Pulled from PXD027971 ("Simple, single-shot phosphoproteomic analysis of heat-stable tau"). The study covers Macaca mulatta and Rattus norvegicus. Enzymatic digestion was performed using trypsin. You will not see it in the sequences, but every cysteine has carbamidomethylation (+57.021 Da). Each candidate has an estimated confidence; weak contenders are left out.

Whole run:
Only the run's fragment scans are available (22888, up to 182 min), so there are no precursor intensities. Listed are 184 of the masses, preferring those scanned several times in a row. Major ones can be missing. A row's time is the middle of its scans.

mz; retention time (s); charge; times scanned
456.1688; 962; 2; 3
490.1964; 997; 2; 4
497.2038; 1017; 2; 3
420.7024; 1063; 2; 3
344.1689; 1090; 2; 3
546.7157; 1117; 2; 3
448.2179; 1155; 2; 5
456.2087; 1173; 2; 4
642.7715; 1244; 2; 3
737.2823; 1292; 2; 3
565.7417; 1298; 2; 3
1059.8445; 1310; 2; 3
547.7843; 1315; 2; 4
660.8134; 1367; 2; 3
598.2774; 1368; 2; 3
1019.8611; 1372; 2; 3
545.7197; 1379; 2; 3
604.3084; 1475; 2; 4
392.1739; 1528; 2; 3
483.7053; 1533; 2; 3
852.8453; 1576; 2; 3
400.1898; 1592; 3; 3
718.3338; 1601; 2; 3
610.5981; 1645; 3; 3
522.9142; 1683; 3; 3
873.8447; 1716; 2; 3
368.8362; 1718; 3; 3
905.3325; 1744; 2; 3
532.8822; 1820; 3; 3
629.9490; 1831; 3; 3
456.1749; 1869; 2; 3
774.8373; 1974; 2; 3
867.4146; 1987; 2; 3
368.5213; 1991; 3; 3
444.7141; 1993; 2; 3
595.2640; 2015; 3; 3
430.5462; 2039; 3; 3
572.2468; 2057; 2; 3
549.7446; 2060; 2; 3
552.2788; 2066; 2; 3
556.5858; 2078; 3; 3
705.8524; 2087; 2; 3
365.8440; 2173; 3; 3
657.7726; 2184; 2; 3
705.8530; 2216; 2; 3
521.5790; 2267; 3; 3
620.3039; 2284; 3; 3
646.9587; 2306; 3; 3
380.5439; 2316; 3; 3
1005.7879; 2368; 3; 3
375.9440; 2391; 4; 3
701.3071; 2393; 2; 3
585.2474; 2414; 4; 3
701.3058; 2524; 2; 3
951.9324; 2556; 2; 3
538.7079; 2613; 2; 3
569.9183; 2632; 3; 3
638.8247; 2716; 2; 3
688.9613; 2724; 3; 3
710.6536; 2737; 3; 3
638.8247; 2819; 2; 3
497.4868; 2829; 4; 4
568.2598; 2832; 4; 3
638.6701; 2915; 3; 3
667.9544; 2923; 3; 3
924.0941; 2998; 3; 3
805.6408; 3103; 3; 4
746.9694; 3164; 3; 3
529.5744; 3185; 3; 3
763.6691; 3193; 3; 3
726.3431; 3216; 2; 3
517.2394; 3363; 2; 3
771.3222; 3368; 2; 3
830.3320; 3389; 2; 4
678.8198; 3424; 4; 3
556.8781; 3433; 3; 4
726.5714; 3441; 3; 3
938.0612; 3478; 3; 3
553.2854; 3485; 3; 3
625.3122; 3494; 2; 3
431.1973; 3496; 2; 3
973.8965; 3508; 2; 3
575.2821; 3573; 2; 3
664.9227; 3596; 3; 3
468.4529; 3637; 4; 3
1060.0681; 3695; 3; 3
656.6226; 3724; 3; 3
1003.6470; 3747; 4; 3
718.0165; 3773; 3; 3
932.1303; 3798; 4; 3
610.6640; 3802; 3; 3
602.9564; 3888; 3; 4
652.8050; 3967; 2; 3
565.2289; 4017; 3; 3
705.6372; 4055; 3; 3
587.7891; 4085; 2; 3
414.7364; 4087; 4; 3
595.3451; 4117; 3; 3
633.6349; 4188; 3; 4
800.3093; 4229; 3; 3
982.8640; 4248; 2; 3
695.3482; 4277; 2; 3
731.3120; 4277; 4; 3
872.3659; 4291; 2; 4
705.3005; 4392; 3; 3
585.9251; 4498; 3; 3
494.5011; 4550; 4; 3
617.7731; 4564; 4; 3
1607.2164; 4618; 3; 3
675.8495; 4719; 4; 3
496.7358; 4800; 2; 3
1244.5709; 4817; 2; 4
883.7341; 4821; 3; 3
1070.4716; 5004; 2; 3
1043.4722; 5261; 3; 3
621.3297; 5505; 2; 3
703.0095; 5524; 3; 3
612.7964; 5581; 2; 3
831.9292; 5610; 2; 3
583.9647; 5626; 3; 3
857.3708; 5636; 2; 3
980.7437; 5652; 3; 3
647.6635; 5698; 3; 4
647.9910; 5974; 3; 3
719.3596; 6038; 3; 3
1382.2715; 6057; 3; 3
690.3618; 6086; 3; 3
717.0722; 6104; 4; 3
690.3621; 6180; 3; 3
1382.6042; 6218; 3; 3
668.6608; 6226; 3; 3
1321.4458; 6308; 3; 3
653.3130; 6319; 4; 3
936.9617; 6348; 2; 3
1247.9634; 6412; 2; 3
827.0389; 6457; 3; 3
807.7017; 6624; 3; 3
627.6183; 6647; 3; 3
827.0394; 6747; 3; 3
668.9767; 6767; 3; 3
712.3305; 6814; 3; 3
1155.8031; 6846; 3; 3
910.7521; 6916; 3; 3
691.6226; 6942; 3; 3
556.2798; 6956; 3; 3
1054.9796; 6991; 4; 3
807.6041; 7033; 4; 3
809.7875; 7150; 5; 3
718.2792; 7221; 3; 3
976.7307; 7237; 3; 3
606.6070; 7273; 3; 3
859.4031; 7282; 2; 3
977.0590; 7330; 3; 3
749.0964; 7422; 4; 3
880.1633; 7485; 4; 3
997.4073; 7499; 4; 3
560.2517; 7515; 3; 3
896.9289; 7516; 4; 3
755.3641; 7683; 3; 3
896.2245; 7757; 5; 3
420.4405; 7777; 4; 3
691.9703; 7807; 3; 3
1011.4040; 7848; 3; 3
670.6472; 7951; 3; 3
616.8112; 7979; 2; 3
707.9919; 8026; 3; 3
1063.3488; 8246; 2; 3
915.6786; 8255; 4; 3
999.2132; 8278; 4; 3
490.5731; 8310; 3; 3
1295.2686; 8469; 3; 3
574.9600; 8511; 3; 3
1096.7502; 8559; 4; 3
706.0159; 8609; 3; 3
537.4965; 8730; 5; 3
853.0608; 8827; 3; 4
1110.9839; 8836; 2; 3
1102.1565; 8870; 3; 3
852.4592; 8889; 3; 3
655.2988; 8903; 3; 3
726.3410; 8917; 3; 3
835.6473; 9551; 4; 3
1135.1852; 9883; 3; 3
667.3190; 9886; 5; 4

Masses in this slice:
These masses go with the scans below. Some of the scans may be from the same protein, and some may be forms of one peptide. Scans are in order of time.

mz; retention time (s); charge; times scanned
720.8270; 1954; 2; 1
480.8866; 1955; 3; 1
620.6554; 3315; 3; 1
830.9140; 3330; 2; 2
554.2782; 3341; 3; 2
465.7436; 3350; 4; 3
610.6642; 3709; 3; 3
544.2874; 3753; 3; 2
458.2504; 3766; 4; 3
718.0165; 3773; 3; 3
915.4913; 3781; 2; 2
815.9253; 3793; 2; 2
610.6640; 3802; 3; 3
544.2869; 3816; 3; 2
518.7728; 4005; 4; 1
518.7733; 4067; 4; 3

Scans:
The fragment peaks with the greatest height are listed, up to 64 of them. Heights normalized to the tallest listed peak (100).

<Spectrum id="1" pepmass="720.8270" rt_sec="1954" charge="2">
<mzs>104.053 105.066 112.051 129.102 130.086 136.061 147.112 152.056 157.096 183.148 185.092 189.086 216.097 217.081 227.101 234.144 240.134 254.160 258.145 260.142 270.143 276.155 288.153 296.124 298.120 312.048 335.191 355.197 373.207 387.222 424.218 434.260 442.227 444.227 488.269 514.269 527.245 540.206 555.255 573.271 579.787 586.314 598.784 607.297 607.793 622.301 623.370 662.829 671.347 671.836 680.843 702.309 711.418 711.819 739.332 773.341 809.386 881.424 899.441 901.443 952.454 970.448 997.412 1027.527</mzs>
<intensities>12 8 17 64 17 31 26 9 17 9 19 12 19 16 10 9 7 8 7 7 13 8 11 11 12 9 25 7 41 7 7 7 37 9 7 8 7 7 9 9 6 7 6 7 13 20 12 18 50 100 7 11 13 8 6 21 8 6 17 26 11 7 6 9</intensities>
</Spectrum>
Interpretation: SPMKEEAKS[+79.9663]PEK, probability 0.99
Protein: Neurofilament heavy polypeptide (Nefh, P16884, Rattus norvegicus)
Ions assigned: 104.053 immonium M | 129.102 y1-18 | 130.086 y1-17 | 147.112 y1 | 157.096 a2 | 185.092 b2 | 227.101 int PE | 258.145 y2-18 | 260.142 int MK | 276.155 y2 | 298.120 b3-18 | 355.197 y3-18 | 373.207 y3 | 442.227 y4-98 | 444.227 b4 | 514.269 y9-98^2 | 540.206 y4 | 555.255 b5-18 | 573.271 b5 | 579.787 y10-98^2 | 598.784 b11-98^2 | 671.836 precursor-98^2 | 702.309 b6 | 711.819 precursor-18^2 | 739.332 y6 | 773.341 b7 | 899.441 y8-98 | 901.443 b8 | 997.412 y8 | 1027.527 y9-98

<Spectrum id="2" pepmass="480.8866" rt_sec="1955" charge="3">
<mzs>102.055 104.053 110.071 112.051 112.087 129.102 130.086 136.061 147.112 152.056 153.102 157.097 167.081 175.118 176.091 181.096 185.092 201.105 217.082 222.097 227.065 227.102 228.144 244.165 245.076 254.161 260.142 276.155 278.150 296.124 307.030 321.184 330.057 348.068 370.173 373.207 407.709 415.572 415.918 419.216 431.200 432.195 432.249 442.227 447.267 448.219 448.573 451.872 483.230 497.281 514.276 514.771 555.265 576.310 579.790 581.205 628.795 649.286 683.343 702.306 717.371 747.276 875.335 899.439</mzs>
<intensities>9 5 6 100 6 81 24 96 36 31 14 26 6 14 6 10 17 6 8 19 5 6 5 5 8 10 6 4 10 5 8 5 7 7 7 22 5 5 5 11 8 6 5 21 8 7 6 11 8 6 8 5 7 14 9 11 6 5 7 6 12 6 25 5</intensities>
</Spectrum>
The same neutral mass as scan 1, at another charge and at about the same time. Shared peaks include that scan's b2, b6, y1, y2 and y3.
Interpretation: SPMKEEAKS[+79.9663]PEK, probability 0.99
Protein: Neurofilament heavy polypeptide (Nefh, P16884, Rattus norvegicus)
Ions assigned: 102.055 immonium E | 104.053 immonium M | 129.102 y1-18 | 130.086 y1-17 | 147.112 y1 | 157.097 a2 | 167.081 b2-18 | 185.092 b2 | 276.155 y2 | 321.184 y6-98^2 | 370.173 y6^2 | 373.207 y3 | 442.227 y4-98 | 451.872 y11^3 | 514.276 y9-98^2 | 579.790 y10-98^2 | 702.306 b6 | 899.439 y8-98

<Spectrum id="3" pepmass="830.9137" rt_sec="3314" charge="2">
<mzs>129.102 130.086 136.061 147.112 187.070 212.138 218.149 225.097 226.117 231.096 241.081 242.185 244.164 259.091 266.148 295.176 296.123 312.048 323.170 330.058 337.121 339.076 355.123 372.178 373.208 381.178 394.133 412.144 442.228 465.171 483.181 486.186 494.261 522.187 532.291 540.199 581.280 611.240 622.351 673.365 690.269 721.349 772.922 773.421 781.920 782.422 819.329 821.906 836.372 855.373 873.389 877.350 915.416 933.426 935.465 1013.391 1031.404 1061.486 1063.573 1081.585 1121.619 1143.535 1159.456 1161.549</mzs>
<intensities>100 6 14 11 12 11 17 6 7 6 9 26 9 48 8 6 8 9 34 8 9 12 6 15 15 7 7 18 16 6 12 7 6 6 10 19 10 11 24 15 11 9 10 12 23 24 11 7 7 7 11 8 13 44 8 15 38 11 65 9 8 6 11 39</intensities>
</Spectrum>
Interpretation: EEIKPPAEVKS[+79.9663]PEK, probability 0.90
Protein: Neurofilament heavy polypeptide (Nefh, P16884, Rattus norvegicus)
Ions assigned: 129.102 y1-18 | 130.086 y1-17 | 147.112 y1 | 231.096 a2 | 241.081 b2-18 | 259.091 b2 | 266.148 int PPA | 372.178 b3 | 373.208 y3 | 442.228 y4-98 | 494.261 int PPAEV | 522.187 y4-18 | 532.291 y10-98^2 | 540.199 y4 | 581.280 y10^2 | 622.351 int PPAEVK | 781.920 precursor-98^2 | 782.422 precursor-98^2+i | 821.906 precursor-18^2 | 1063.573 y10-98 | 1121.619 b10 | 1143.535 y10-18 | 1161.549 y10

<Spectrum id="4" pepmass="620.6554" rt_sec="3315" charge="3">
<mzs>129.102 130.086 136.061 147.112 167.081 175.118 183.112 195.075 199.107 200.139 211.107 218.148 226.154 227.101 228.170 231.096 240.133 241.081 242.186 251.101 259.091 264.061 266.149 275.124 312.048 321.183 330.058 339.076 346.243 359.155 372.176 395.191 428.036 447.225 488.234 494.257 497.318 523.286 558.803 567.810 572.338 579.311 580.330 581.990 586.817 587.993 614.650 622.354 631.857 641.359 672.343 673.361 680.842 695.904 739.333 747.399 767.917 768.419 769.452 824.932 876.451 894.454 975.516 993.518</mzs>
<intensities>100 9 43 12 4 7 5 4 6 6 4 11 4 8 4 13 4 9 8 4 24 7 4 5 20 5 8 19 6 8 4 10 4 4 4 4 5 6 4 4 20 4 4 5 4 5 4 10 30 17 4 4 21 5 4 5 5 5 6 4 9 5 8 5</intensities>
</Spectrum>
Compared with scan 3, this peptide measures about 199.13 Da heavier. Shared peaks include that scan's b2, b3 and y1. Shifted by that mass, divided by the ion's charge: scan 3's y3 to 572.338 (y5 here), y4 to 739.333 (y6 here), y10^2 to 680.842 (y12^2 here).
Interpretation: EEIKPPAEVKS[+79.9663]PEKAK, probability 0.99
Protein: Neurofilament heavy polypeptide (Nefh, P16884, Rattus norvegicus)
Ions assigned: 129.102 y1-18 | 130.086 y1-17 | 147.112 y1 | 199.107 int PE-28 | 200.139 y2-18 | 218.148 y2 | 226.154 int KP | 227.101 int PE | 228.170 int VK | 231.096 a2 | 241.081 b2-18 | 242.186 int IK | 259.091 b2 | 266.149 int PPA | 321.183 y6-98^2 | 346.243 y3 | 372.176 b3 | 395.191 int PPAE | 494.257 int PPAEV | 572.338 y5 | 579.311 b5-18 | 587.993 precursor-98^3 | 614.650 precursor-18^3 | 622.354 int PPAEVK | 631.857 y12-98^2 | 641.359 y6-98 | 680.842 y12^2 | 695.904 y13-98^2 | 739.333 y6 | 747.399 b7-18 | 769.452 y7-98 | 876.451 b8-18 | 894.454 b8 | 975.516 b9-18 | 993.518 b9

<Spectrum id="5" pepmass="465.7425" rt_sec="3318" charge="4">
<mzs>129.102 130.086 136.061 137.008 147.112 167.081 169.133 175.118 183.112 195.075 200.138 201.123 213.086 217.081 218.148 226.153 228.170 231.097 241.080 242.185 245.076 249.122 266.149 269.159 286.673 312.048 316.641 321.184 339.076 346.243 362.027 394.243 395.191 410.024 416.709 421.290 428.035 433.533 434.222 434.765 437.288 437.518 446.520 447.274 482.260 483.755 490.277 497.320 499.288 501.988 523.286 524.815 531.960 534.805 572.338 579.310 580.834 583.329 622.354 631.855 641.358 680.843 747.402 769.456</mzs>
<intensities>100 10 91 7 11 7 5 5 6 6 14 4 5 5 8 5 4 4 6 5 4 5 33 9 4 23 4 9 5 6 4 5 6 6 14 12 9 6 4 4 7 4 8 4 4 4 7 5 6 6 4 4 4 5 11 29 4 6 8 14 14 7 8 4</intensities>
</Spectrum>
The same neutral mass as scan 4, at another charge and at about the same time. The peaks in common include scan 4's y1, y2, y3, y5 and y12^2.
Interpretation: EEIKPPAEVKS[+79.9663]PEKAK, probability 0.99
Protein: Neurofilament heavy polypeptide (Nefh, P16884, Rattus norvegicus)
Ions assigned: 129.102 y1-18 | 130.086 y1-17 | 147.112 y1 | 200.138 y2-18 | 201.123 y2-17 | 218.148 y2 | 231.097 a2 | 241.080 b2-18 | 266.149 int PPA | 286.673 y5^2 | 321.184 y6-98^2 | 346.243 y3 | 394.243 int KPPA | 395.191 int PPAE | 434.222 y7^2 | 434.765 y8-98^2 | 482.260 b4-18 | 483.755 y8^2 | 499.288 y9-98^2 | 534.805 y10-98^2 | 572.338 y5 | 579.310 b5-18 | 583.329 y11-98^2 | 622.354 int PPAEVK | 631.855 y12-98^2 | 641.358 y6-98 | 680.843 y12^2 | 747.402 b7-18 | 769.456 y7-98

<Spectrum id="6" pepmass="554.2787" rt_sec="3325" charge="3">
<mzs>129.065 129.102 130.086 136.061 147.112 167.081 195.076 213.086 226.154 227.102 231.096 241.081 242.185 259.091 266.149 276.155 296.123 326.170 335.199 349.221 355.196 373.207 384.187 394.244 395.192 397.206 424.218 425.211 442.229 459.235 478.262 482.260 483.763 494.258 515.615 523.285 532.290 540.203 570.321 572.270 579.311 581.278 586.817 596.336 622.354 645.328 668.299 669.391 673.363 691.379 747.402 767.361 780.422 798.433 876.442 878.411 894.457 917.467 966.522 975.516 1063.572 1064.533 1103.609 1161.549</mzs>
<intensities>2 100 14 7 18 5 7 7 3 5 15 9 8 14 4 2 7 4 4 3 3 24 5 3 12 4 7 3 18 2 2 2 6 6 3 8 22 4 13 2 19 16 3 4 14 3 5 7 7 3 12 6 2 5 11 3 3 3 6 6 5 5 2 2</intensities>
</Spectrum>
Same neutral mass as scan 3, at another charge and at about the same time. Recurring here: scan 3's b2, y1, y3, y4, y10 and y10^2.
Interpretation: EEIKPPAEVKS[+79.9663]PEK, probability 0.99
Protein: Neurofilament heavy polypeptide (Nefh, P16884, Rattus norvegicus)
Ions assigned: 129.102 y1-18 | 130.086 y1-17 | 147.112 y1 | 226.154 int KP | 227.102 int PE | 231.096 a2 | 241.081 b2-18 | 242.185 int IK | 259.091 b2 | 266.149 int PPA | 276.155 y2 | 335.199 y6-98^2 | 355.196 y3-18 | 373.207 y3 | 384.187 y6^2 | 394.244 int KPPA | 395.192 int PPAE | 397.206 int PAEV | 442.229 y4-98 | 482.260 b4-18 | 483.763 y9-98^2 | 494.258 int PPAEV | 532.290 y10-98^2 | 540.203 y4 | 570.321 y5-98 | 572.270 y10-18^2 | 579.311 b5-18 | 581.278 y10^2 | 596.336 y11-98^2 | 622.354 int PPAEVK | 645.328 y11^2 | 668.299 y5 | 669.391 y6-98 | 747.402 b7-18 | 767.361 y6 | 798.433 y7-98 | 876.442 b8-18 | 894.457 b8 | 966.522 y9-98 | 975.516 b9-18 | 1063.572 y10-98 | 1103.609 b10-18 | 1161.549 y10

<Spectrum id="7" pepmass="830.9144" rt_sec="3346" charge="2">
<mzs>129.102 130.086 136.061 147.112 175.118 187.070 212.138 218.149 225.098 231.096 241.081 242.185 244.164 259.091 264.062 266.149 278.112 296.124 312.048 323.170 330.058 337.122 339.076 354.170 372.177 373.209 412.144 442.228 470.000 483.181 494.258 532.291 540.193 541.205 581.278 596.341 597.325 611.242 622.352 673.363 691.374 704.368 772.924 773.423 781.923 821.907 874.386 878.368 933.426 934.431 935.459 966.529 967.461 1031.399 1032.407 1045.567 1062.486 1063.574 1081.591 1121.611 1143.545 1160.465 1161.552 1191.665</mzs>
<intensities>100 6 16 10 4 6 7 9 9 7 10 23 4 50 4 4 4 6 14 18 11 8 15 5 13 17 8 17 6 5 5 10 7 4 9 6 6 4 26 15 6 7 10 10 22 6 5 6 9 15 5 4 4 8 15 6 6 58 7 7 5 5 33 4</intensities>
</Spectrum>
Same neutral mass as scan 6, in a different charge state and at about the same time. The peaks in common include that scan's b2, y1, y3, y10 and y10^2.
Interpretation: EEIKPPAEVKS[+79.9663]PEK, probability 0.99
Protein: Neurofilament heavy polypeptide (Nefh, P16884, Rattus norvegicus)
Ions assigned: 129.102 y1-18 | 130.086 y1-17 | 147.112 y1 | 231.096 a2 | 241.081 b2-18 | 242.185 int IK | 259.091 b2 | 266.149 int PPA | 354.170 b3-18 | 372.177 b3 | 373.209 y3 | 442.228 y4-98 | 494.258 int PPAEV | 532.291 y10-98^2 | 581.278 y10^2 | 596.341 y11-98^2 | 597.325 b5 | 622.352 int PPAEVK | 781.923 precursor-98^2 | 821.907 precursor-18^2 | 966.529 y9-98 | 967.461 y8 | 1063.574 y10-98 | 1121.611 b10 | 1143.545 y10-18 | 1161.552 y10 | 1191.665 y11-98

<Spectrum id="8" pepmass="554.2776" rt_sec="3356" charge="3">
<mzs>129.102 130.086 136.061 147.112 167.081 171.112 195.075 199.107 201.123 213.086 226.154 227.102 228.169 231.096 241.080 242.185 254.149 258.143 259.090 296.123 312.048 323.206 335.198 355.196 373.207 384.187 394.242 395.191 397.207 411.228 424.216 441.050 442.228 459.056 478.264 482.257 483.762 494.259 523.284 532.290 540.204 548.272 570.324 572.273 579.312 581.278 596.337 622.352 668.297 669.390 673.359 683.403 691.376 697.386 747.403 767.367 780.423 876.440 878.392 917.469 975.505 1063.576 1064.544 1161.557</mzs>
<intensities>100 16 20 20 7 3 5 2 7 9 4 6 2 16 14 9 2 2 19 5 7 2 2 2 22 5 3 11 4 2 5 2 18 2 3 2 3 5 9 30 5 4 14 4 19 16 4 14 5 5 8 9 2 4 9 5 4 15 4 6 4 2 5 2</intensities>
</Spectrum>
The same neutral mass as scan 3, in a different charge state. Recurring here: that scan's b2, y1, y3, y4, y10 and y10^2.
Interpretation: EEIKPPAEVKS[+79.9663]PEK, probability 0.99
Protein: Neurofilament heavy polypeptide (Nefh, P16884, Rattus norvegicus)
Ions assigned: 129.102 y1-18 | 130.086 y1-17 | 147.112 y1 | 199.107 int PE-28 | 226.154 int KP | 227.102 int PE | 228.169 int VK | 231.096 a2 | 241.080 b2-18 | 242.185 int IK | 258.143 y2-18 | 259.090 b2 | 323.206 int KPP | 335.198 y6-98^2 | 355.196 y3-18 | 373.207 y3 | 384.187 y6^2 | 394.242 int KPPA | 395.191 int PPAE | 397.207 int PAEV | 442.228 y4-98 | 482.257 b4-18 | 483.762 y9-98^2 | 494.259 int PPAEV | 532.290 y10-98^2 | 540.204 y4 | 548.272 precursor-18^3 | 570.324 y5-98 | 572.273 y10-18^2 | 579.312 b5-18 | 581.278 y10^2 | 596.337 y11-98^2 | 622.352 int PPAEVK | 668.297 y5 | 669.390 y6-98 | 747.403 b7-18 | 767.367 y6 | 876.440 b8-18 | 878.392 y7-18 | 975.505 b9-18 | 1063.576 y10-98 | 1161.557 y10

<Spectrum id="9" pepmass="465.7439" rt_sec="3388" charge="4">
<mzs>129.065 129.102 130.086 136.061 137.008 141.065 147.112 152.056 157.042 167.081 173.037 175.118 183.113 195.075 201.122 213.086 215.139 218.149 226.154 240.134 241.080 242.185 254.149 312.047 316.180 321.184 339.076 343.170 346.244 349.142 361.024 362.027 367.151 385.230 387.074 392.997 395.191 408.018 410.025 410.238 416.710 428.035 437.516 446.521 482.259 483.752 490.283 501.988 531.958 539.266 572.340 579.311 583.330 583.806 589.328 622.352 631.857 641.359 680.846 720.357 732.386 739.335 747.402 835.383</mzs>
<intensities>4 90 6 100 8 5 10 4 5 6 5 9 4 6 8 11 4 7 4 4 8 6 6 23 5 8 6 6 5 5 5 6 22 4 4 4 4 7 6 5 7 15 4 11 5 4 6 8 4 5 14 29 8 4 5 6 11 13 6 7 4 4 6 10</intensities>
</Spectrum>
Same neutral mass as scan 4, at another charge. Recurring here: scan 4's y1, y2, y3, y5, y6 and y12^2.
Interpretation: EEIKPPAEVKS[+79.9663]PEKAK, probability 0.99
Protein: Neurofilament heavy polypeptide (Nefh, P16884, Rattus norvegicus)
Ions assigned: 129.102 y1-18 | 130.086 y1-17 | 147.112 y1 | 201.122 y2-17 | 218.149 y2 | 241.080 b2-18 | 321.184 y6-98^2 | 346.244 y3 | 385.230 y7-98^2 | 395.191 int PPAE | 482.259 b4-18 | 483.752 y8^2 | 539.266 y9-18^2 | 572.340 y5 | 579.311 b5-18 | 583.330 y11-98^2 | 622.352 int PPAEVK | 631.857 y12-98^2 | 641.359 y6-98 | 680.846 y12^2 | 739.335 y6 | 747.402 b7-18

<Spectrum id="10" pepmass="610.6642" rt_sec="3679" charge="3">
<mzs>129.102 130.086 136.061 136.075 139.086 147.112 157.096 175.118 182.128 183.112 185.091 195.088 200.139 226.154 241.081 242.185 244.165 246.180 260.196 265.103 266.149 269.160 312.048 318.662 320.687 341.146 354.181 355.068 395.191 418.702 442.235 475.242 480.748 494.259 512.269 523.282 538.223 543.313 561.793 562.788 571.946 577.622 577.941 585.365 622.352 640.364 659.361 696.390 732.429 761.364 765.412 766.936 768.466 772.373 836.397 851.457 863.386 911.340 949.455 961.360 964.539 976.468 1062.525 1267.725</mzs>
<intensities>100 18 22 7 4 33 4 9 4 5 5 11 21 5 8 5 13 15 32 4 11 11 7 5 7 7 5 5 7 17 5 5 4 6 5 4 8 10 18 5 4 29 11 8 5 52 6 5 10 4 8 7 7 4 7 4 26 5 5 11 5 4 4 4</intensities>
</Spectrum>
Interpretation: AKS[+79.9663]PVKEEIKPPAEVK, probability 0.99
Protein: Neurofilament heavy polypeptide (Nefh, P16884, Rattus norvegicus)
Ions assigned: 129.102 y1-18 | 130.086 y1-17 | 147.112 y1 | 182.128 b2-18 | 183.112 b2-17 | 200.139 b2 | 246.180 y2 | 266.149 int PPA | 269.160 b3-98 | 320.687 y6^2 | 395.191 int PPAE | 494.259 int PPAEV | 543.313 y5 | 622.352 y6-18 | 640.364 y6 | 696.390 int PVKEEI | 732.429 y13^2 | 766.936 y14-98^2 | 768.466 y7 | 851.457 b8-98 | 949.455 b8 | 964.539 b9-98 | 1062.525 b9 | 1267.725 y11

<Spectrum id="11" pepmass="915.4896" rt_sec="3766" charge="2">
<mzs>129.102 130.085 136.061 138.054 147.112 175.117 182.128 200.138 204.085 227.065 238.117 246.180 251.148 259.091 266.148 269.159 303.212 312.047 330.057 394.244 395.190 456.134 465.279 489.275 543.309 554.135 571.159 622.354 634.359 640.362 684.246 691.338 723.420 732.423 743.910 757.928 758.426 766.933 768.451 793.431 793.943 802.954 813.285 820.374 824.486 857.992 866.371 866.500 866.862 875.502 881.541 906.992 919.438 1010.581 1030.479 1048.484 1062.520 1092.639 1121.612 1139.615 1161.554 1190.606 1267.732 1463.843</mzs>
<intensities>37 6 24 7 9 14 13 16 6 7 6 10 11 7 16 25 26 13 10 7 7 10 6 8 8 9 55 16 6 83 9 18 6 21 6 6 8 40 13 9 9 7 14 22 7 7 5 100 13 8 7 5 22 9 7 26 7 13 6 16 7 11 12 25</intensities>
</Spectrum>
Same neutral mass as scan 10, in a different charge state. Shared peaks include that scan's b2, b9, y1, y2, y5, y6, y7 and y13^2.
Interpretation: AKS[+79.9663]PVKEEIKPPAEVK, probability 0.99
Protein: Neurofilament heavy polypeptide (Nefh, P16884, Rattus norvegicus)
Ions assigned: 129.102 y1-18 | 130.085 y1-17 | 147.112 y1 | 182.128 b2-18 | 200.138 b2 | 246.180 y2 | 259.091 int EE | 266.148 int PPA | 269.159 b3-98 | 394.244 int KPPA | 395.190 int PPAE | 465.279 b5-98 | 543.309 y5 | 622.354 y6-18 | 634.359 y11^2 | 640.362 y6 | 723.420 y13-18^2 | 732.423 y13^2 | 743.910 b14-98^2 | 766.933 y14-98^2 | 768.451 y7 | 866.500 precursor-98^2 | 881.541 y8 | 1010.581 y9 | 1062.520 b9 | 1092.639 b10-98 | 1121.612 y10-18 | 1139.615 y10 | 1190.606 b10 | 1463.843 y13

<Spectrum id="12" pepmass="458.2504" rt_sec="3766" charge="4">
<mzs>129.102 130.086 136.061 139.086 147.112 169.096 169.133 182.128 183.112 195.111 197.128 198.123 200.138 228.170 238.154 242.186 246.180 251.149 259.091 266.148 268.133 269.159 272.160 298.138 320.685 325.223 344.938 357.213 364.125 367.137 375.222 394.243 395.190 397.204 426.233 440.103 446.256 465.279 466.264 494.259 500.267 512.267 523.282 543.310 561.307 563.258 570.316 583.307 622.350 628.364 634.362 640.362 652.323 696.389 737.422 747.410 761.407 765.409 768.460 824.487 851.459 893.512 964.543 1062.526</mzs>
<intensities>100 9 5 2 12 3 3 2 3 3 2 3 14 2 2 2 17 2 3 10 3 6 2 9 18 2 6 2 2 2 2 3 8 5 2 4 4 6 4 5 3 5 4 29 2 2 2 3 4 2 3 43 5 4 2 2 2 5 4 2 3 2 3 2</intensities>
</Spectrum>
The same neutral mass as scan 10, in a different charge state. Shared peaks include scan 10's b2, b9, y1, y2, y5, y6, y6^2 and y7.
Interpretation: AKS[+79.9663]PVKEEIKPPAEVK, probability 0.99
Protein: Neurofilament heavy polypeptide (Nefh, P16884, Rattus norvegicus)
Ions assigned: 129.102 y1-18 | 130.086 y1-17 | 147.112 y1 | 169.096 int PA | 169.133 int PV-28 | 182.128 b2-18 | 183.112 b2-17 | 195.111 int PP | 197.128 int PV | 200.138 b2 | 228.170 y2-18 | 242.186 int IK | 246.180 y2 | 259.091 int EE | 266.148 int PPA | 269.159 b3-98 | 272.160 y5^2 | 298.138 int PAE | 320.685 y6^2 | 325.223 int PVK | 357.213 y3-18 | 364.125 int S[+79.9663]PV | 367.137 b3 | 375.222 y3 | 394.243 int KPPA | 395.190 int PPAE | 397.204 int PAEV | 426.233 b8-98^2 | 446.256 y4 | 465.279 b5-98 | 494.259 int PPAEV | 500.267 int KEEI | 543.310 y5 | 561.307 y10-18^2 | 563.258 b5 | 570.316 y10^2 | 583.307 int PVKEE | 622.350 y6-18 | 634.362 y11^2 | 640.362 y6 | 696.389 int PVKEEI | 768.460 y7 | 851.459 b8-98 | 964.543 b9-98 | 1062.526 b9

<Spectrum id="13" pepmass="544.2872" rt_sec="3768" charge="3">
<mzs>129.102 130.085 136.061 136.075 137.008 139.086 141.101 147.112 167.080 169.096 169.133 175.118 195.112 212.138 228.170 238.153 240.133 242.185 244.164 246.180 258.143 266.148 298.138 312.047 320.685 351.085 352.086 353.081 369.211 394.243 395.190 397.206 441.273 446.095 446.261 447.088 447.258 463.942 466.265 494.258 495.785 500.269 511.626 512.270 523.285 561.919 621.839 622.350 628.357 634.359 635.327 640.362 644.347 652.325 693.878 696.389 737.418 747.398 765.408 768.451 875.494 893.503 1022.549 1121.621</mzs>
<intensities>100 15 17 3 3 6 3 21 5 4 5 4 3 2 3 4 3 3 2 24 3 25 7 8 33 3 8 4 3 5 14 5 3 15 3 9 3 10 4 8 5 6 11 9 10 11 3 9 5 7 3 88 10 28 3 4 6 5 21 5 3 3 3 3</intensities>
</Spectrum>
Relative to scan 11, this peptide measures about 199.12 Da lighter. Recurring here: that scan's y1, y2, y6, y7 and y11^2.
Interpretation: S[+79.9663]PVKEEIKPPAEVK, probability 0.99
Protein: Neurofilament heavy polypeptide (Nefh, P16884, Rattus norvegicus)
Ions assigned: 129.102 y1-18 | 130.085 y1-17 | 141.101 int PA-28 | 147.112 y1 | 167.080 b2-98 | 169.096 int PA | 195.112 int PP | 228.170 y2-18 | 240.133 int KE-18 | 242.185 int IK | 246.180 y2 | 258.143 int KE | 266.148 b3-98 | 298.138 int PAE | 320.685 y6^2 | 394.243 b4-98 | 395.190 int PPAE | 397.206 int PAEV | 441.273 y8^2 | 446.261 y4 | 447.258 b8-98^2 | 494.258 int PPAEV | 495.785 b9-98^2 | 500.269 int KEEI | 511.626 precursor-98^3 | 523.285 b5-98 | 622.350 y6-18 | 634.359 y11^2 | 640.362 y6 | 644.347 b12-98^2 | 652.325 b6-98 | 693.878 b13-98^2 | 696.389 int PVKEEI | 765.408 b7-98 | 768.451 y7 | 893.503 b8-98 | 1121.621 y10-18

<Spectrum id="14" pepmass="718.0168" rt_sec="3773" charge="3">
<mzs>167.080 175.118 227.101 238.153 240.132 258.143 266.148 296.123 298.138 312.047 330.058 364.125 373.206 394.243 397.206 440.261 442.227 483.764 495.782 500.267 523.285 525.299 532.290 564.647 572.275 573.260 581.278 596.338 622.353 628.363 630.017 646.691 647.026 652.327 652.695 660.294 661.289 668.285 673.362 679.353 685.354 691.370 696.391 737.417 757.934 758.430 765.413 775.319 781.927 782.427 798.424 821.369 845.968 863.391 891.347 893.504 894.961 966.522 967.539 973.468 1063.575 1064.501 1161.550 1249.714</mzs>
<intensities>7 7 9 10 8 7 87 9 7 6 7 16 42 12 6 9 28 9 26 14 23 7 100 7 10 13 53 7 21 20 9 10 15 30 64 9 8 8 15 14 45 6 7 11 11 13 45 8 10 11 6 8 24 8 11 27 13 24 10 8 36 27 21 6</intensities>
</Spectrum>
Against scan 6, this peptide measures about 491.21 Da heavier. Shared peaks include that scan's y3, y10 and y10^2.
Interpretation: S[+79.9663]PVKEEIKPPAEVKS[+79.9663]PEK, probability 0.99
Protein: Neurofilament heavy polypeptide (Nefh, P16884, Rattus norvegicus)
Ions assigned: 167.080 b2-98 | 227.101 int PE | 258.143 y2-18 | 266.148 b3-98 | 298.138 int PAE | 364.125 b3 | 373.206 y3 | 394.243 b4-98 | 397.206 int PAEV | 442.227 y4-98 | 483.764 y9-98^2 | 495.782 b9-98^2 | 500.267 int KEEI | 523.285 b5-98 | 525.299 int PAEVK | 532.290 y10-98^2 | 572.275 y10-18^2 | 581.278 y10^2 | 596.338 y11-98^2 | 622.353 int PPAEVK | 652.327 b6-98 | 685.354 precursor-98^3 | 696.391 int PVKEEI | 757.934 b14-98^2 | 758.430 b14-98^2+i | 765.413 b7-98 | 781.927 y14-98^2 | 782.427 y14-98^2+i | 798.424 y7-98 | 845.968 y15-98^2 | 863.391 b7 | 893.504 b8-98 | 894.961 y15^2 | 966.522 y9-98 | 973.468 b8-18 | 1063.575 y10-98 | 1064.501 y9 | 1161.550 y10

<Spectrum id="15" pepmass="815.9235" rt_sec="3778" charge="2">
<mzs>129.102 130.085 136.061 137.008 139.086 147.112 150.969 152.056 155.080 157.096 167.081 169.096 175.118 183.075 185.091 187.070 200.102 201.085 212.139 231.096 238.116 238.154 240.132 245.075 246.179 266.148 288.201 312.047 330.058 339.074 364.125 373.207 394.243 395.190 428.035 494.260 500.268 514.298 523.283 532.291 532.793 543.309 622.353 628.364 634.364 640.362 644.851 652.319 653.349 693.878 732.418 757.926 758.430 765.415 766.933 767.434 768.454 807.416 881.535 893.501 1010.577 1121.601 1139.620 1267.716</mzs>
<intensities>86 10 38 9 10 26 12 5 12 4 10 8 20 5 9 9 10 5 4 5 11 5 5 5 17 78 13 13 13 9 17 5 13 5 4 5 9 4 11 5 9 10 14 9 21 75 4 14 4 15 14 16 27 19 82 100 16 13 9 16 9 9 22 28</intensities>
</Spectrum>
Same neutral mass as scan 13, in a different charge state and at about the same time. Shared peaks include scan 13's y1, y2, y6, y7 and y11^2.
Interpretation: S[+79.9663]PVKEEIKPPAEVK, probability 0.99
Protein: Neurofilament heavy polypeptide (Nefh, P16884, Rattus norvegicus)
Ions assigned: 129.102 y1-18 | 130.085 y1-17 | 147.112 y1 | 167.081 b2-98 | 169.096 int PA | 183.075 int AE-18 | 201.085 int AE | 246.179 y2 | 266.148 b3-98 | 364.125 b3 | 394.243 b4-98 | 395.190 int PPAE | 494.260 int PPAEV | 500.268 int KEEI | 523.283 b5-98 | 543.309 y5 | 622.353 y6-18 | 634.364 y11^2 | 640.362 y6 | 652.319 b6-98 | 693.878 b13-98^2 | 732.418 y13^2 | 765.415 b7-98 | 766.933 precursor-98^2 | 767.434 precursor-98^2+i | 768.454 y7 | 807.416 precursor-17^2 | 881.535 y8 | 893.501 b8-98 | 1010.577 y9 | 1121.601 y10-18 | 1139.620 y10 | 1267.716 y11

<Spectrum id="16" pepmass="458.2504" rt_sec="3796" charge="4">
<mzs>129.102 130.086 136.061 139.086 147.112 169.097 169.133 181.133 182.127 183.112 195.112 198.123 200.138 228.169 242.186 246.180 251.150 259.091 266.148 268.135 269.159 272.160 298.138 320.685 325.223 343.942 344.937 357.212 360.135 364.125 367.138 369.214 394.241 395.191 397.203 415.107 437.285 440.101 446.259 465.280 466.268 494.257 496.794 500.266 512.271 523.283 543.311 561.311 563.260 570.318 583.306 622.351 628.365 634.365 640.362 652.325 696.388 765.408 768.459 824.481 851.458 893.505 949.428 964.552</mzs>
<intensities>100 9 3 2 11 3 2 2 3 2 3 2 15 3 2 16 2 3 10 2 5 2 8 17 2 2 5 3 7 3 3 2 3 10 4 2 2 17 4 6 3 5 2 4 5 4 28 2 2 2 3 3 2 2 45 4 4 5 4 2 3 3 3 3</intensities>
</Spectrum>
Same precursor as scan 12. The peaks in common include that scan's y4, y5, y5^2, y6, y6^2, y7, y10^2 and y11^2.
Interpretation: AKS[+79.9663]PVKEEIKPPAEVK, probability 0.99
Protein: Neurofilament heavy polypeptide (Nefh, P16884, Rattus norvegicus)
Ions assigned: 129.102 y1-18 | 130.086 y1-17 | 147.112 y1 | 169.097 int PA | 182.127 b2-18 | 183.112 b2-17 | 195.112 int PP | 200.138 b2 | 228.169 y2-18 | 242.186 int IK | 246.180 y2 | 259.091 int EE | 266.148 int PPA | 269.159 b3-98 | 272.160 y5^2 | 298.138 int PAE | 320.685 y6^2 | 325.223 int PVK | 357.212 y3-18 | 364.125 int S[+79.9663]PV | 367.138 b3 | 394.241 int KPPA | 395.191 int PPAE | 397.203 int PAEV | 446.259 y4 | 465.280 b5-98 | 494.257 int PPAEV | 496.794 y9-18^2 | 500.266 int KEEI | 543.311 y5 | 561.311 y10-18^2 | 563.260 b5 | 570.318 y10^2 | 583.306 int PVKEE | 622.351 y6-18 | 634.365 y11^2 | 640.362 y6 | 696.388 int PVKEEI | 768.459 y7 | 851.458 b8-98 | 949.428 b8 | 964.552 b9-98

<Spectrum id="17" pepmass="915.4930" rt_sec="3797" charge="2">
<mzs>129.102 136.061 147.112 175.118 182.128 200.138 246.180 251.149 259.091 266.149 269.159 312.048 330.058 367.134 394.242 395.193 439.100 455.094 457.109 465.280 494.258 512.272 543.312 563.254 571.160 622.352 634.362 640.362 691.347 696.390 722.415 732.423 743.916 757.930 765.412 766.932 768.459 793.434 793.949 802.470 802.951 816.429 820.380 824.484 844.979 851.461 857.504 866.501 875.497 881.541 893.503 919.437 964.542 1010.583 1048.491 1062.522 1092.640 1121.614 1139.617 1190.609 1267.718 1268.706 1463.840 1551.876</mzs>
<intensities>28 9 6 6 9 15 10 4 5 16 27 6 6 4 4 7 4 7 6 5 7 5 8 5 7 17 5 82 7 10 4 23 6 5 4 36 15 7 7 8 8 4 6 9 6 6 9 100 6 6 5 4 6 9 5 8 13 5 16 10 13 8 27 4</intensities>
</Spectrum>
Same neutral mass as scan 10, in a different charge state, but 2 min later. The peaks in common include that scan's b9, y1, y2, y5, y6, y7, y11 and y13^2.
Interpretation: AKS[+79.9663]PVKEEIKPPAEVK, probability 0.99
Protein: Neurofilament heavy polypeptide (Nefh, P16884, Rattus norvegicus)
Ions assigned: 129.102 y1-18 | 147.112 y1 | 182.128 b2-18 | 200.138 b2 | 246.180 y2 | 259.091 int EE | 266.149 int PPA | 269.159 b3-98 | 367.134 b3 | 394.242 int KPPA | 395.193 int PPAE | 465.280 b5-98 | 494.258 int PPAEV | 543.312 y5 | 563.254 b5 | 622.352 y6-18 | 634.362 y11^2 | 640.362 y6 | 691.347 b6 | 696.390 int PVKEEI | 722.415 b7-98 | 732.423 y13^2 | 743.916 b14-98^2 | 766.932 y14-98^2 | 768.459 y7 | 851.461 b8-98 | 866.501 precursor-98^2 | 881.541 y8 | 964.542 b9-98 | 1010.583 y9 | 1062.522 b9 | 1092.640 b10-98 | 1121.614 y10-18 | 1139.617 y10 | 1190.609 b10 | 1267.718 y11 | 1463.840 y13

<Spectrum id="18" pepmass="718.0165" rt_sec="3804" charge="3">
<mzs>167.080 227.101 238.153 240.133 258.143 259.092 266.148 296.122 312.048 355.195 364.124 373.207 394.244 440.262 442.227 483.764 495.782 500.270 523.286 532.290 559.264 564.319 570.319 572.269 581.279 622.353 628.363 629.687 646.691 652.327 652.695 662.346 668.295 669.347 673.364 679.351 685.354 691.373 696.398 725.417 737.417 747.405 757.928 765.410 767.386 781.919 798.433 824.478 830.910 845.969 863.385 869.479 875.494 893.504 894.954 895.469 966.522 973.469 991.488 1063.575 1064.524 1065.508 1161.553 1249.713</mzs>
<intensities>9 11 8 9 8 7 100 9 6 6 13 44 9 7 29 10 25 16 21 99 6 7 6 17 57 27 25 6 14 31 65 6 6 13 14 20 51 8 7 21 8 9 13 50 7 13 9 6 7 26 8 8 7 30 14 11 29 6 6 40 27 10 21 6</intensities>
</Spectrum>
Same precursor as scan 14. Shared peaks include that scan's b3, b7, y3, y10, y10^2 and y15^2.
Interpretation: S[+79.9663]PVKEEIKPPAEVKS[+79.9663]PEK, probability 0.99
Protein: Neurofilament heavy polypeptide (Nefh, P16884, Rattus norvegicus)
Ions assigned: 167.080 b2-98 | 227.101 int PE | 258.143 y2-18 | 259.092 int EE | 266.148 b3-98 | 355.195 y3-18 | 364.124 b3 | 373.207 y3 | 394.244 b4-98 | 442.227 y4-98 | 483.764 y9-98^2 | 495.782 b9-98^2 | 500.270 int KEEI | 523.286 b5-98 | 532.290 y10-98^2 | 570.319 y5-98 | 572.269 y10-18^2 | 581.279 y10^2 | 622.353 int PPAEVK | 652.327 b6-98 | 662.346 y17^3 | 668.295 y5 | 685.354 precursor-98^3 | 757.928 b14-98^2 | 765.410 b7-98 | 781.919 y14-98^2 | 798.433 y7-98 | 830.910 y14^2 | 845.969 y15-98^2 | 863.385 b7 | 869.479 y8-98 | 893.504 b8-98 | 894.954 y15^2 | 966.522 y9-98 | 973.469 b8-18 | 991.488 b8 | 1063.575 y10-98 | 1161.553 y10

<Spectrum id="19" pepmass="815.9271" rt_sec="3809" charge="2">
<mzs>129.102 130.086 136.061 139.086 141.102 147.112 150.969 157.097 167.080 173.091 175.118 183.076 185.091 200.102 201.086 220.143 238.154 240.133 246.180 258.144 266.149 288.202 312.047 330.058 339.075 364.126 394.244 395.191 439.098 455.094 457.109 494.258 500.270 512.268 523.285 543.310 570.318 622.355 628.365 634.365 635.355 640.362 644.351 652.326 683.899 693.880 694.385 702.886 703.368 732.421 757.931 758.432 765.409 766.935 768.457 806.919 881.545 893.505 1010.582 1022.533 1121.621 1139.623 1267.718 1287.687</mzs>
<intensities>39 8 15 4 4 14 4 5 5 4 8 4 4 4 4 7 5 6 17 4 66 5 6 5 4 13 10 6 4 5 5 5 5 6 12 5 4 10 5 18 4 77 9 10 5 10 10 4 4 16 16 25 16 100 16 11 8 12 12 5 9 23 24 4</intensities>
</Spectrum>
The same neutral mass as scan 13, in a different charge state. Recurring here: that scan's y1, y2, y6, y7 and y11^2.
Interpretation: S[+79.9663]PVKEEIKPPAEVK, probability 0.99
Protein: Neurofilament heavy polypeptide (Nefh, P16884, Rattus norvegicus)
Ions assigned: 129.102 y1-18 | 130.086 y1-17 | 147.112 y1 | 167.080 b2-98 | 173.091 int AE-28 | 183.076 int AE-18 | 201.086 int AE | 240.133 int KE-18 | 246.180 y2 | 258.144 int KE | 266.149 b3-98 | 364.126 b3 | 394.244 b4-98 | 395.191 int PPAE | 494.258 int PPAEV | 500.270 int KEEI | 523.285 b5-98 | 543.310 y5 | 570.318 y10^2 | 622.355 y6-18 | 634.365 y11^2 | 640.362 y6 | 644.351 b12-98^2 | 652.326 b6-98 | 683.899 y12^2 | 693.880 b13-98^2 | 694.385 b13-98^2+i | 732.421 y13^2 | 765.409 b7-98 | 766.935 precursor-98^2 | 768.457 y7 | 806.919 precursor-18^2 | 881.545 y8 | 893.505 b8-98 | 1010.582 y9 | 1121.621 y10-18 | 1139.623 y10 | 1267.718 y11 | 1287.687 b12-98

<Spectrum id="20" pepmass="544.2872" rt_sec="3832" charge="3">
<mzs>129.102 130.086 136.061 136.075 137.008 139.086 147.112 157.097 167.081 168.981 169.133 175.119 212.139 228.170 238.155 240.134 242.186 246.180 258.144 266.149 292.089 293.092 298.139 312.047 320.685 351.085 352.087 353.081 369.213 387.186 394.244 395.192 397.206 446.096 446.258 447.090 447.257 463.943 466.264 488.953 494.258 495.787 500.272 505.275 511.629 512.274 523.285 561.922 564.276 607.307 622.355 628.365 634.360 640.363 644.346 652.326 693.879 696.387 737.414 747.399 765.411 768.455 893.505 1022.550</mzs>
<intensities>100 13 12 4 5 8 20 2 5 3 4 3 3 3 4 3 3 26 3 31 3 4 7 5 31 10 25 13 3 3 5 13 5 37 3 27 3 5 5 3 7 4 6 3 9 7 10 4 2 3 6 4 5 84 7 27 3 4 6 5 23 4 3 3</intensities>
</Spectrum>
The same precursor as scan 13. The peaks in common include that scan's y1, y2, y4, y6, y6^2, y7 and y11^2.
Interpretation: S[+79.9663]PVKEEIKPPAEVK, probability 0.99
Protein: Neurofilament heavy polypeptide (Nefh, P16884, Rattus norvegicus)
Ions assigned: 129.102 y1-18 | 130.086 y1-17 | 147.112 y1 | 167.081 b2-98 | 228.170 y2-18 | 240.134 int KE-18 | 242.186 int IK | 246.180 y2 | 258.144 int KE | 266.149 b3-98 | 298.139 int PAE | 320.685 y6^2 | 387.186 int KEE | 394.244 b4-98 | 395.192 int PPAE | 397.206 int PAEV | 446.258 y4 | 447.257 b8-98^2 | 494.258 int PPAEV | 495.787 b9-98^2 | 500.272 int KEEI | 511.629 precursor-98^3 | 523.285 b5-98 | 622.355 y6-18 | 634.360 y11^2 | 640.363 y6 | 644.346 b12-98^2 | 652.326 b6-98 | 693.879 b13-98^2 | 696.387 int PVKEEI | 765.411 b7-98 | 768.455 y7 | 893.505 b8-98

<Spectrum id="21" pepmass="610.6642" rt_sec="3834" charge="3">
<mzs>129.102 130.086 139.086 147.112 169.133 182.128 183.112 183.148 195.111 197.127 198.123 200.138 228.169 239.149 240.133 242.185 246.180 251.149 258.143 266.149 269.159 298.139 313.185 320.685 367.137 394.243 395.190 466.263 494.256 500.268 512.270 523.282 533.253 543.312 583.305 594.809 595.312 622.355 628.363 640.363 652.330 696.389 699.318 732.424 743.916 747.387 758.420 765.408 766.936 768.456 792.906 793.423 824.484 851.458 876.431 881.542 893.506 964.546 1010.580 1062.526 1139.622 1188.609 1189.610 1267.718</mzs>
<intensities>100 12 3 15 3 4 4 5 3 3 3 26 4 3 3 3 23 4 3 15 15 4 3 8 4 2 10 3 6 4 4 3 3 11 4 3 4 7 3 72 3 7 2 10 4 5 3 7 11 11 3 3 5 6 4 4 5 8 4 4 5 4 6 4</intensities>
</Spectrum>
The same precursor as scan 10, but 3 min later. Shared peaks include that scan's y1, y2, y5, y6, y6^2, y7, y11 and y13^2.
Interpretation: AKS[+79.9663]PVKEEIKPPAEVK, probability 0.99
Protein: Neurofilament heavy polypeptide (Nefh, P16884, Rattus norvegicus)
Ions assigned: 129.102 y1-18 | 130.086 y1-17 | 147.112 y1 | 169.133 int PV-28 | 182.128 b2-18 | 183.112 b2-17 | 195.111 int PP | 197.127 int PV | 200.138 b2 | 228.169 y2-18 | 240.133 int KE-18 | 242.185 int IK | 246.180 y2 | 258.143 int KE | 266.149 int PPA | 269.159 b3-98 | 298.139 int PAE | 320.685 y6^2 | 367.137 b3 | 394.243 int KPPA | 395.190 int PPAE | 494.256 int PPAEV | 500.268 int KEEI | 543.312 y5 | 583.305 int PVKEE | 622.355 y6-18 | 640.363 y6 | 696.389 int PVKEEI | 732.424 y13^2 | 743.916 b14-98^2 | 766.936 y14-98^2 | 768.456 y7 | 792.906 b14^2 | 851.458 b8-98 | 881.542 y8 | 964.546 b9-98 | 1010.580 y9 | 1062.526 b9 | 1139.622 y10 | 1267.718 y11

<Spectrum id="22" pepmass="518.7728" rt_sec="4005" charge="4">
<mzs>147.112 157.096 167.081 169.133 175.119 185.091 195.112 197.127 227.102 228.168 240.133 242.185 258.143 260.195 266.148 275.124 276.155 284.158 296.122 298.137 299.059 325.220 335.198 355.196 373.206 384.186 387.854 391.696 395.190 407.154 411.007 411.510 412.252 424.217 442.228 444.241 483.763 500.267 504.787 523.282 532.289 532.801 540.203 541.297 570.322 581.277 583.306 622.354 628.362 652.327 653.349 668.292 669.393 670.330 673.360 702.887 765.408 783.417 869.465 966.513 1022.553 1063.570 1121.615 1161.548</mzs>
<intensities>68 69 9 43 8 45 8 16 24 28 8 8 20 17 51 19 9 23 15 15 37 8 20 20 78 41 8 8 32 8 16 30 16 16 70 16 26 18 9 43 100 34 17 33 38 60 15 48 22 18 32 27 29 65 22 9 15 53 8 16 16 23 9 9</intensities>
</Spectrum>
Compared with scan 18, this peptide measures about 79.97 Da lighter. Shared peaks include that scan's y3, y5, y10 and y10^2. Moved by the same mass: scan 18's b3 to 284.158, b7 to 783.417.
Interpretation: SPVKEEIKPPAEVKS[+79.9663]PEK, probability 0.99
Protein: Neurofilament heavy polypeptide (Nefh, P16884, Rattus norvegicus)
Ions assigned: 147.112 y1 | 157.096 a2 | 167.081 b2-18 | 169.133 int PV-28 | 185.091 b2 | 195.112 int PP | 197.127 int PV | 227.102 int PE | 228.168 int VK | 242.185 int IK | 258.143 y2-18 | 266.148 b3-18 | 276.155 y2 | 284.158 b3 | 298.137 int PAE | 325.220 int PVK | 335.198 y6-98^2 | 355.196 y3-18 | 373.206 y3 | 384.186 y6^2 | 387.854 y10^3 | 395.190 int PPAE | 412.252 b4 | 442.228 y4-98 | 483.763 y9-98^2 | 500.267 int KEEI | 504.787 b9^2 | 523.282 b5-18 | 532.289 y10-98^2 | 540.203 y4 | 541.297 b5 | 570.322 y5-98 | 581.277 y10^2 | 583.306 int PVKEE | 622.354 int PPAEVK | 652.327 b6-18 | 653.349 b12^2 | 668.292 y5 | 669.393 y6-98 | 670.330 b6 | 702.887 b13^2 | 765.408 b7-18 | 783.417 b7 | 869.465 y8-98 | 966.513 y9-98 | 1063.570 y10-98 | 1161.548 y10

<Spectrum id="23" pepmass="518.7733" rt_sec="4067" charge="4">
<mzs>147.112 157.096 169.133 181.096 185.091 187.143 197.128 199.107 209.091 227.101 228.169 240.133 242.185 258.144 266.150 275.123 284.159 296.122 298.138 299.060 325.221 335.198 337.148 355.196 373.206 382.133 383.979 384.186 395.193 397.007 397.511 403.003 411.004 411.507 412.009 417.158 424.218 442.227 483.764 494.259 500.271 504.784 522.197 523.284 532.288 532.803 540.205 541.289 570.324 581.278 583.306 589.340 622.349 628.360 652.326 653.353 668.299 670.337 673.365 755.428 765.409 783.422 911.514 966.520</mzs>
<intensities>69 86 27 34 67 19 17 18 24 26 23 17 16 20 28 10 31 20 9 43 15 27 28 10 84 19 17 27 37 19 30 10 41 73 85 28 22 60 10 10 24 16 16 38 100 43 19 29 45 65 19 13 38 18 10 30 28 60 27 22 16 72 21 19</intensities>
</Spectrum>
Same precursor as scan 22. Recurring here: scan 22's b9^2, b12^2, y1, y3, y4, y5, y6^2 and y10^2.
Interpretation: SPVKEEIKPPAEVKS[+79.9663]PEK, probability 0.99
Protein: Neurofilament heavy polypeptide (Nefh, P16884, Rattus norvegicus)
Ions assigned: 147.112 y1 | 157.096 a2 | 169.133 int PV-28 | 185.091 b2 | 197.128 int PV | 199.107 int PE-28 | 209.091 int PE-18 | 227.101 int PE | 228.169 int VK | 242.185 int IK | 258.144 y2-18 | 266.150 b3-18 | 284.159 b3 | 298.138 int PAE | 325.221 int PVK | 335.198 y6-98^2 | 355.196 y3-18 | 373.206 y3 | 384.186 y6^2 | 395.193 int PPAE | 442.227 y4-98 | 483.764 y9-98^2 | 494.259 int PPAEV | 500.271 int KEEI | 504.784 b9^2 | 522.197 y4-18 | 523.284 b5-18 | 532.288 y10-98^2 | 540.205 y4 | 570.324 y5-98 | 581.278 y10^2 | 583.306 int PVKEE | 622.349 int PPAEVK | 652.326 b6-18 | 653.353 b12^2 | 668.299 y5 | 670.337 b6 | 755.428 a7 | 765.409 b7-18 | 783.422 b7 | 911.514 b8 | 966.520 y9-98

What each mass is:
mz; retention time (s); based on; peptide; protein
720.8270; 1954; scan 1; SPMKEEAKS[+79.9663]PEK; Nefh
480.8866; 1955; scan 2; SPMKEEAKS[+79.9663]PEK; Nefh
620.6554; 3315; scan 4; EEIKPPAEVKS[+79.9663]PEKAK; Nefh
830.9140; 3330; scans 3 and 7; EEIKPPAEVKS[+79.9663]PEK; Nefh
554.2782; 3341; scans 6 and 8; EEIKPPAEVKS[+79.9663]PEK; Nefh
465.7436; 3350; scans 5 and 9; EEIKPPAEVKS[+79.9663]PEKAK; Nefh
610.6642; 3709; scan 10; AKS[+79.9663]PVKEEIKPPAEVK; Nefh
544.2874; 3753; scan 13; S[+79.9663]PVKEEIKPPAEVK; Nefh
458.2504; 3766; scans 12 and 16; AKS[+79.9663]PVKEEIKPPAEVK; Nefh
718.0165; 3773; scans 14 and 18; S[+79.9663]PVKEEIKPPAEVKS[+79.9663]PEK; Nefh
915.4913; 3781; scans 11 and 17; AKS[+79.9663]PVKEEIKPPAEVK; Nefh
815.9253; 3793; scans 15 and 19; S[+79.9663]PVKEEIKPPAEVK; Nefh
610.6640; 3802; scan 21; AKS[+79.9663]PVKEEIKPPAEVK; Nefh
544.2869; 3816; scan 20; S[+79.9663]PVKEEIKPPAEVK; Nefh
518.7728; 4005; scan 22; SPVKEEIKPPAEVKS[+79.9663]PEK; Nefh
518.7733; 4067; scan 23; SPVKEEIKPPAEVKS[+79.9663]PEK; Nefh

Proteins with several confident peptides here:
- Scans 1, 2, 3, 4, 5, 6, 7, 8, 9, 10, 11, 12, 13, 14, 15, 16, 17, 18, 19, 20, 21, 22 and 23: 6 peptides of Neurofilament heavy polypeptide (Nefh, P16884, Rattus norvegicus). These scans cover residues 786-819 of its 1072 residues.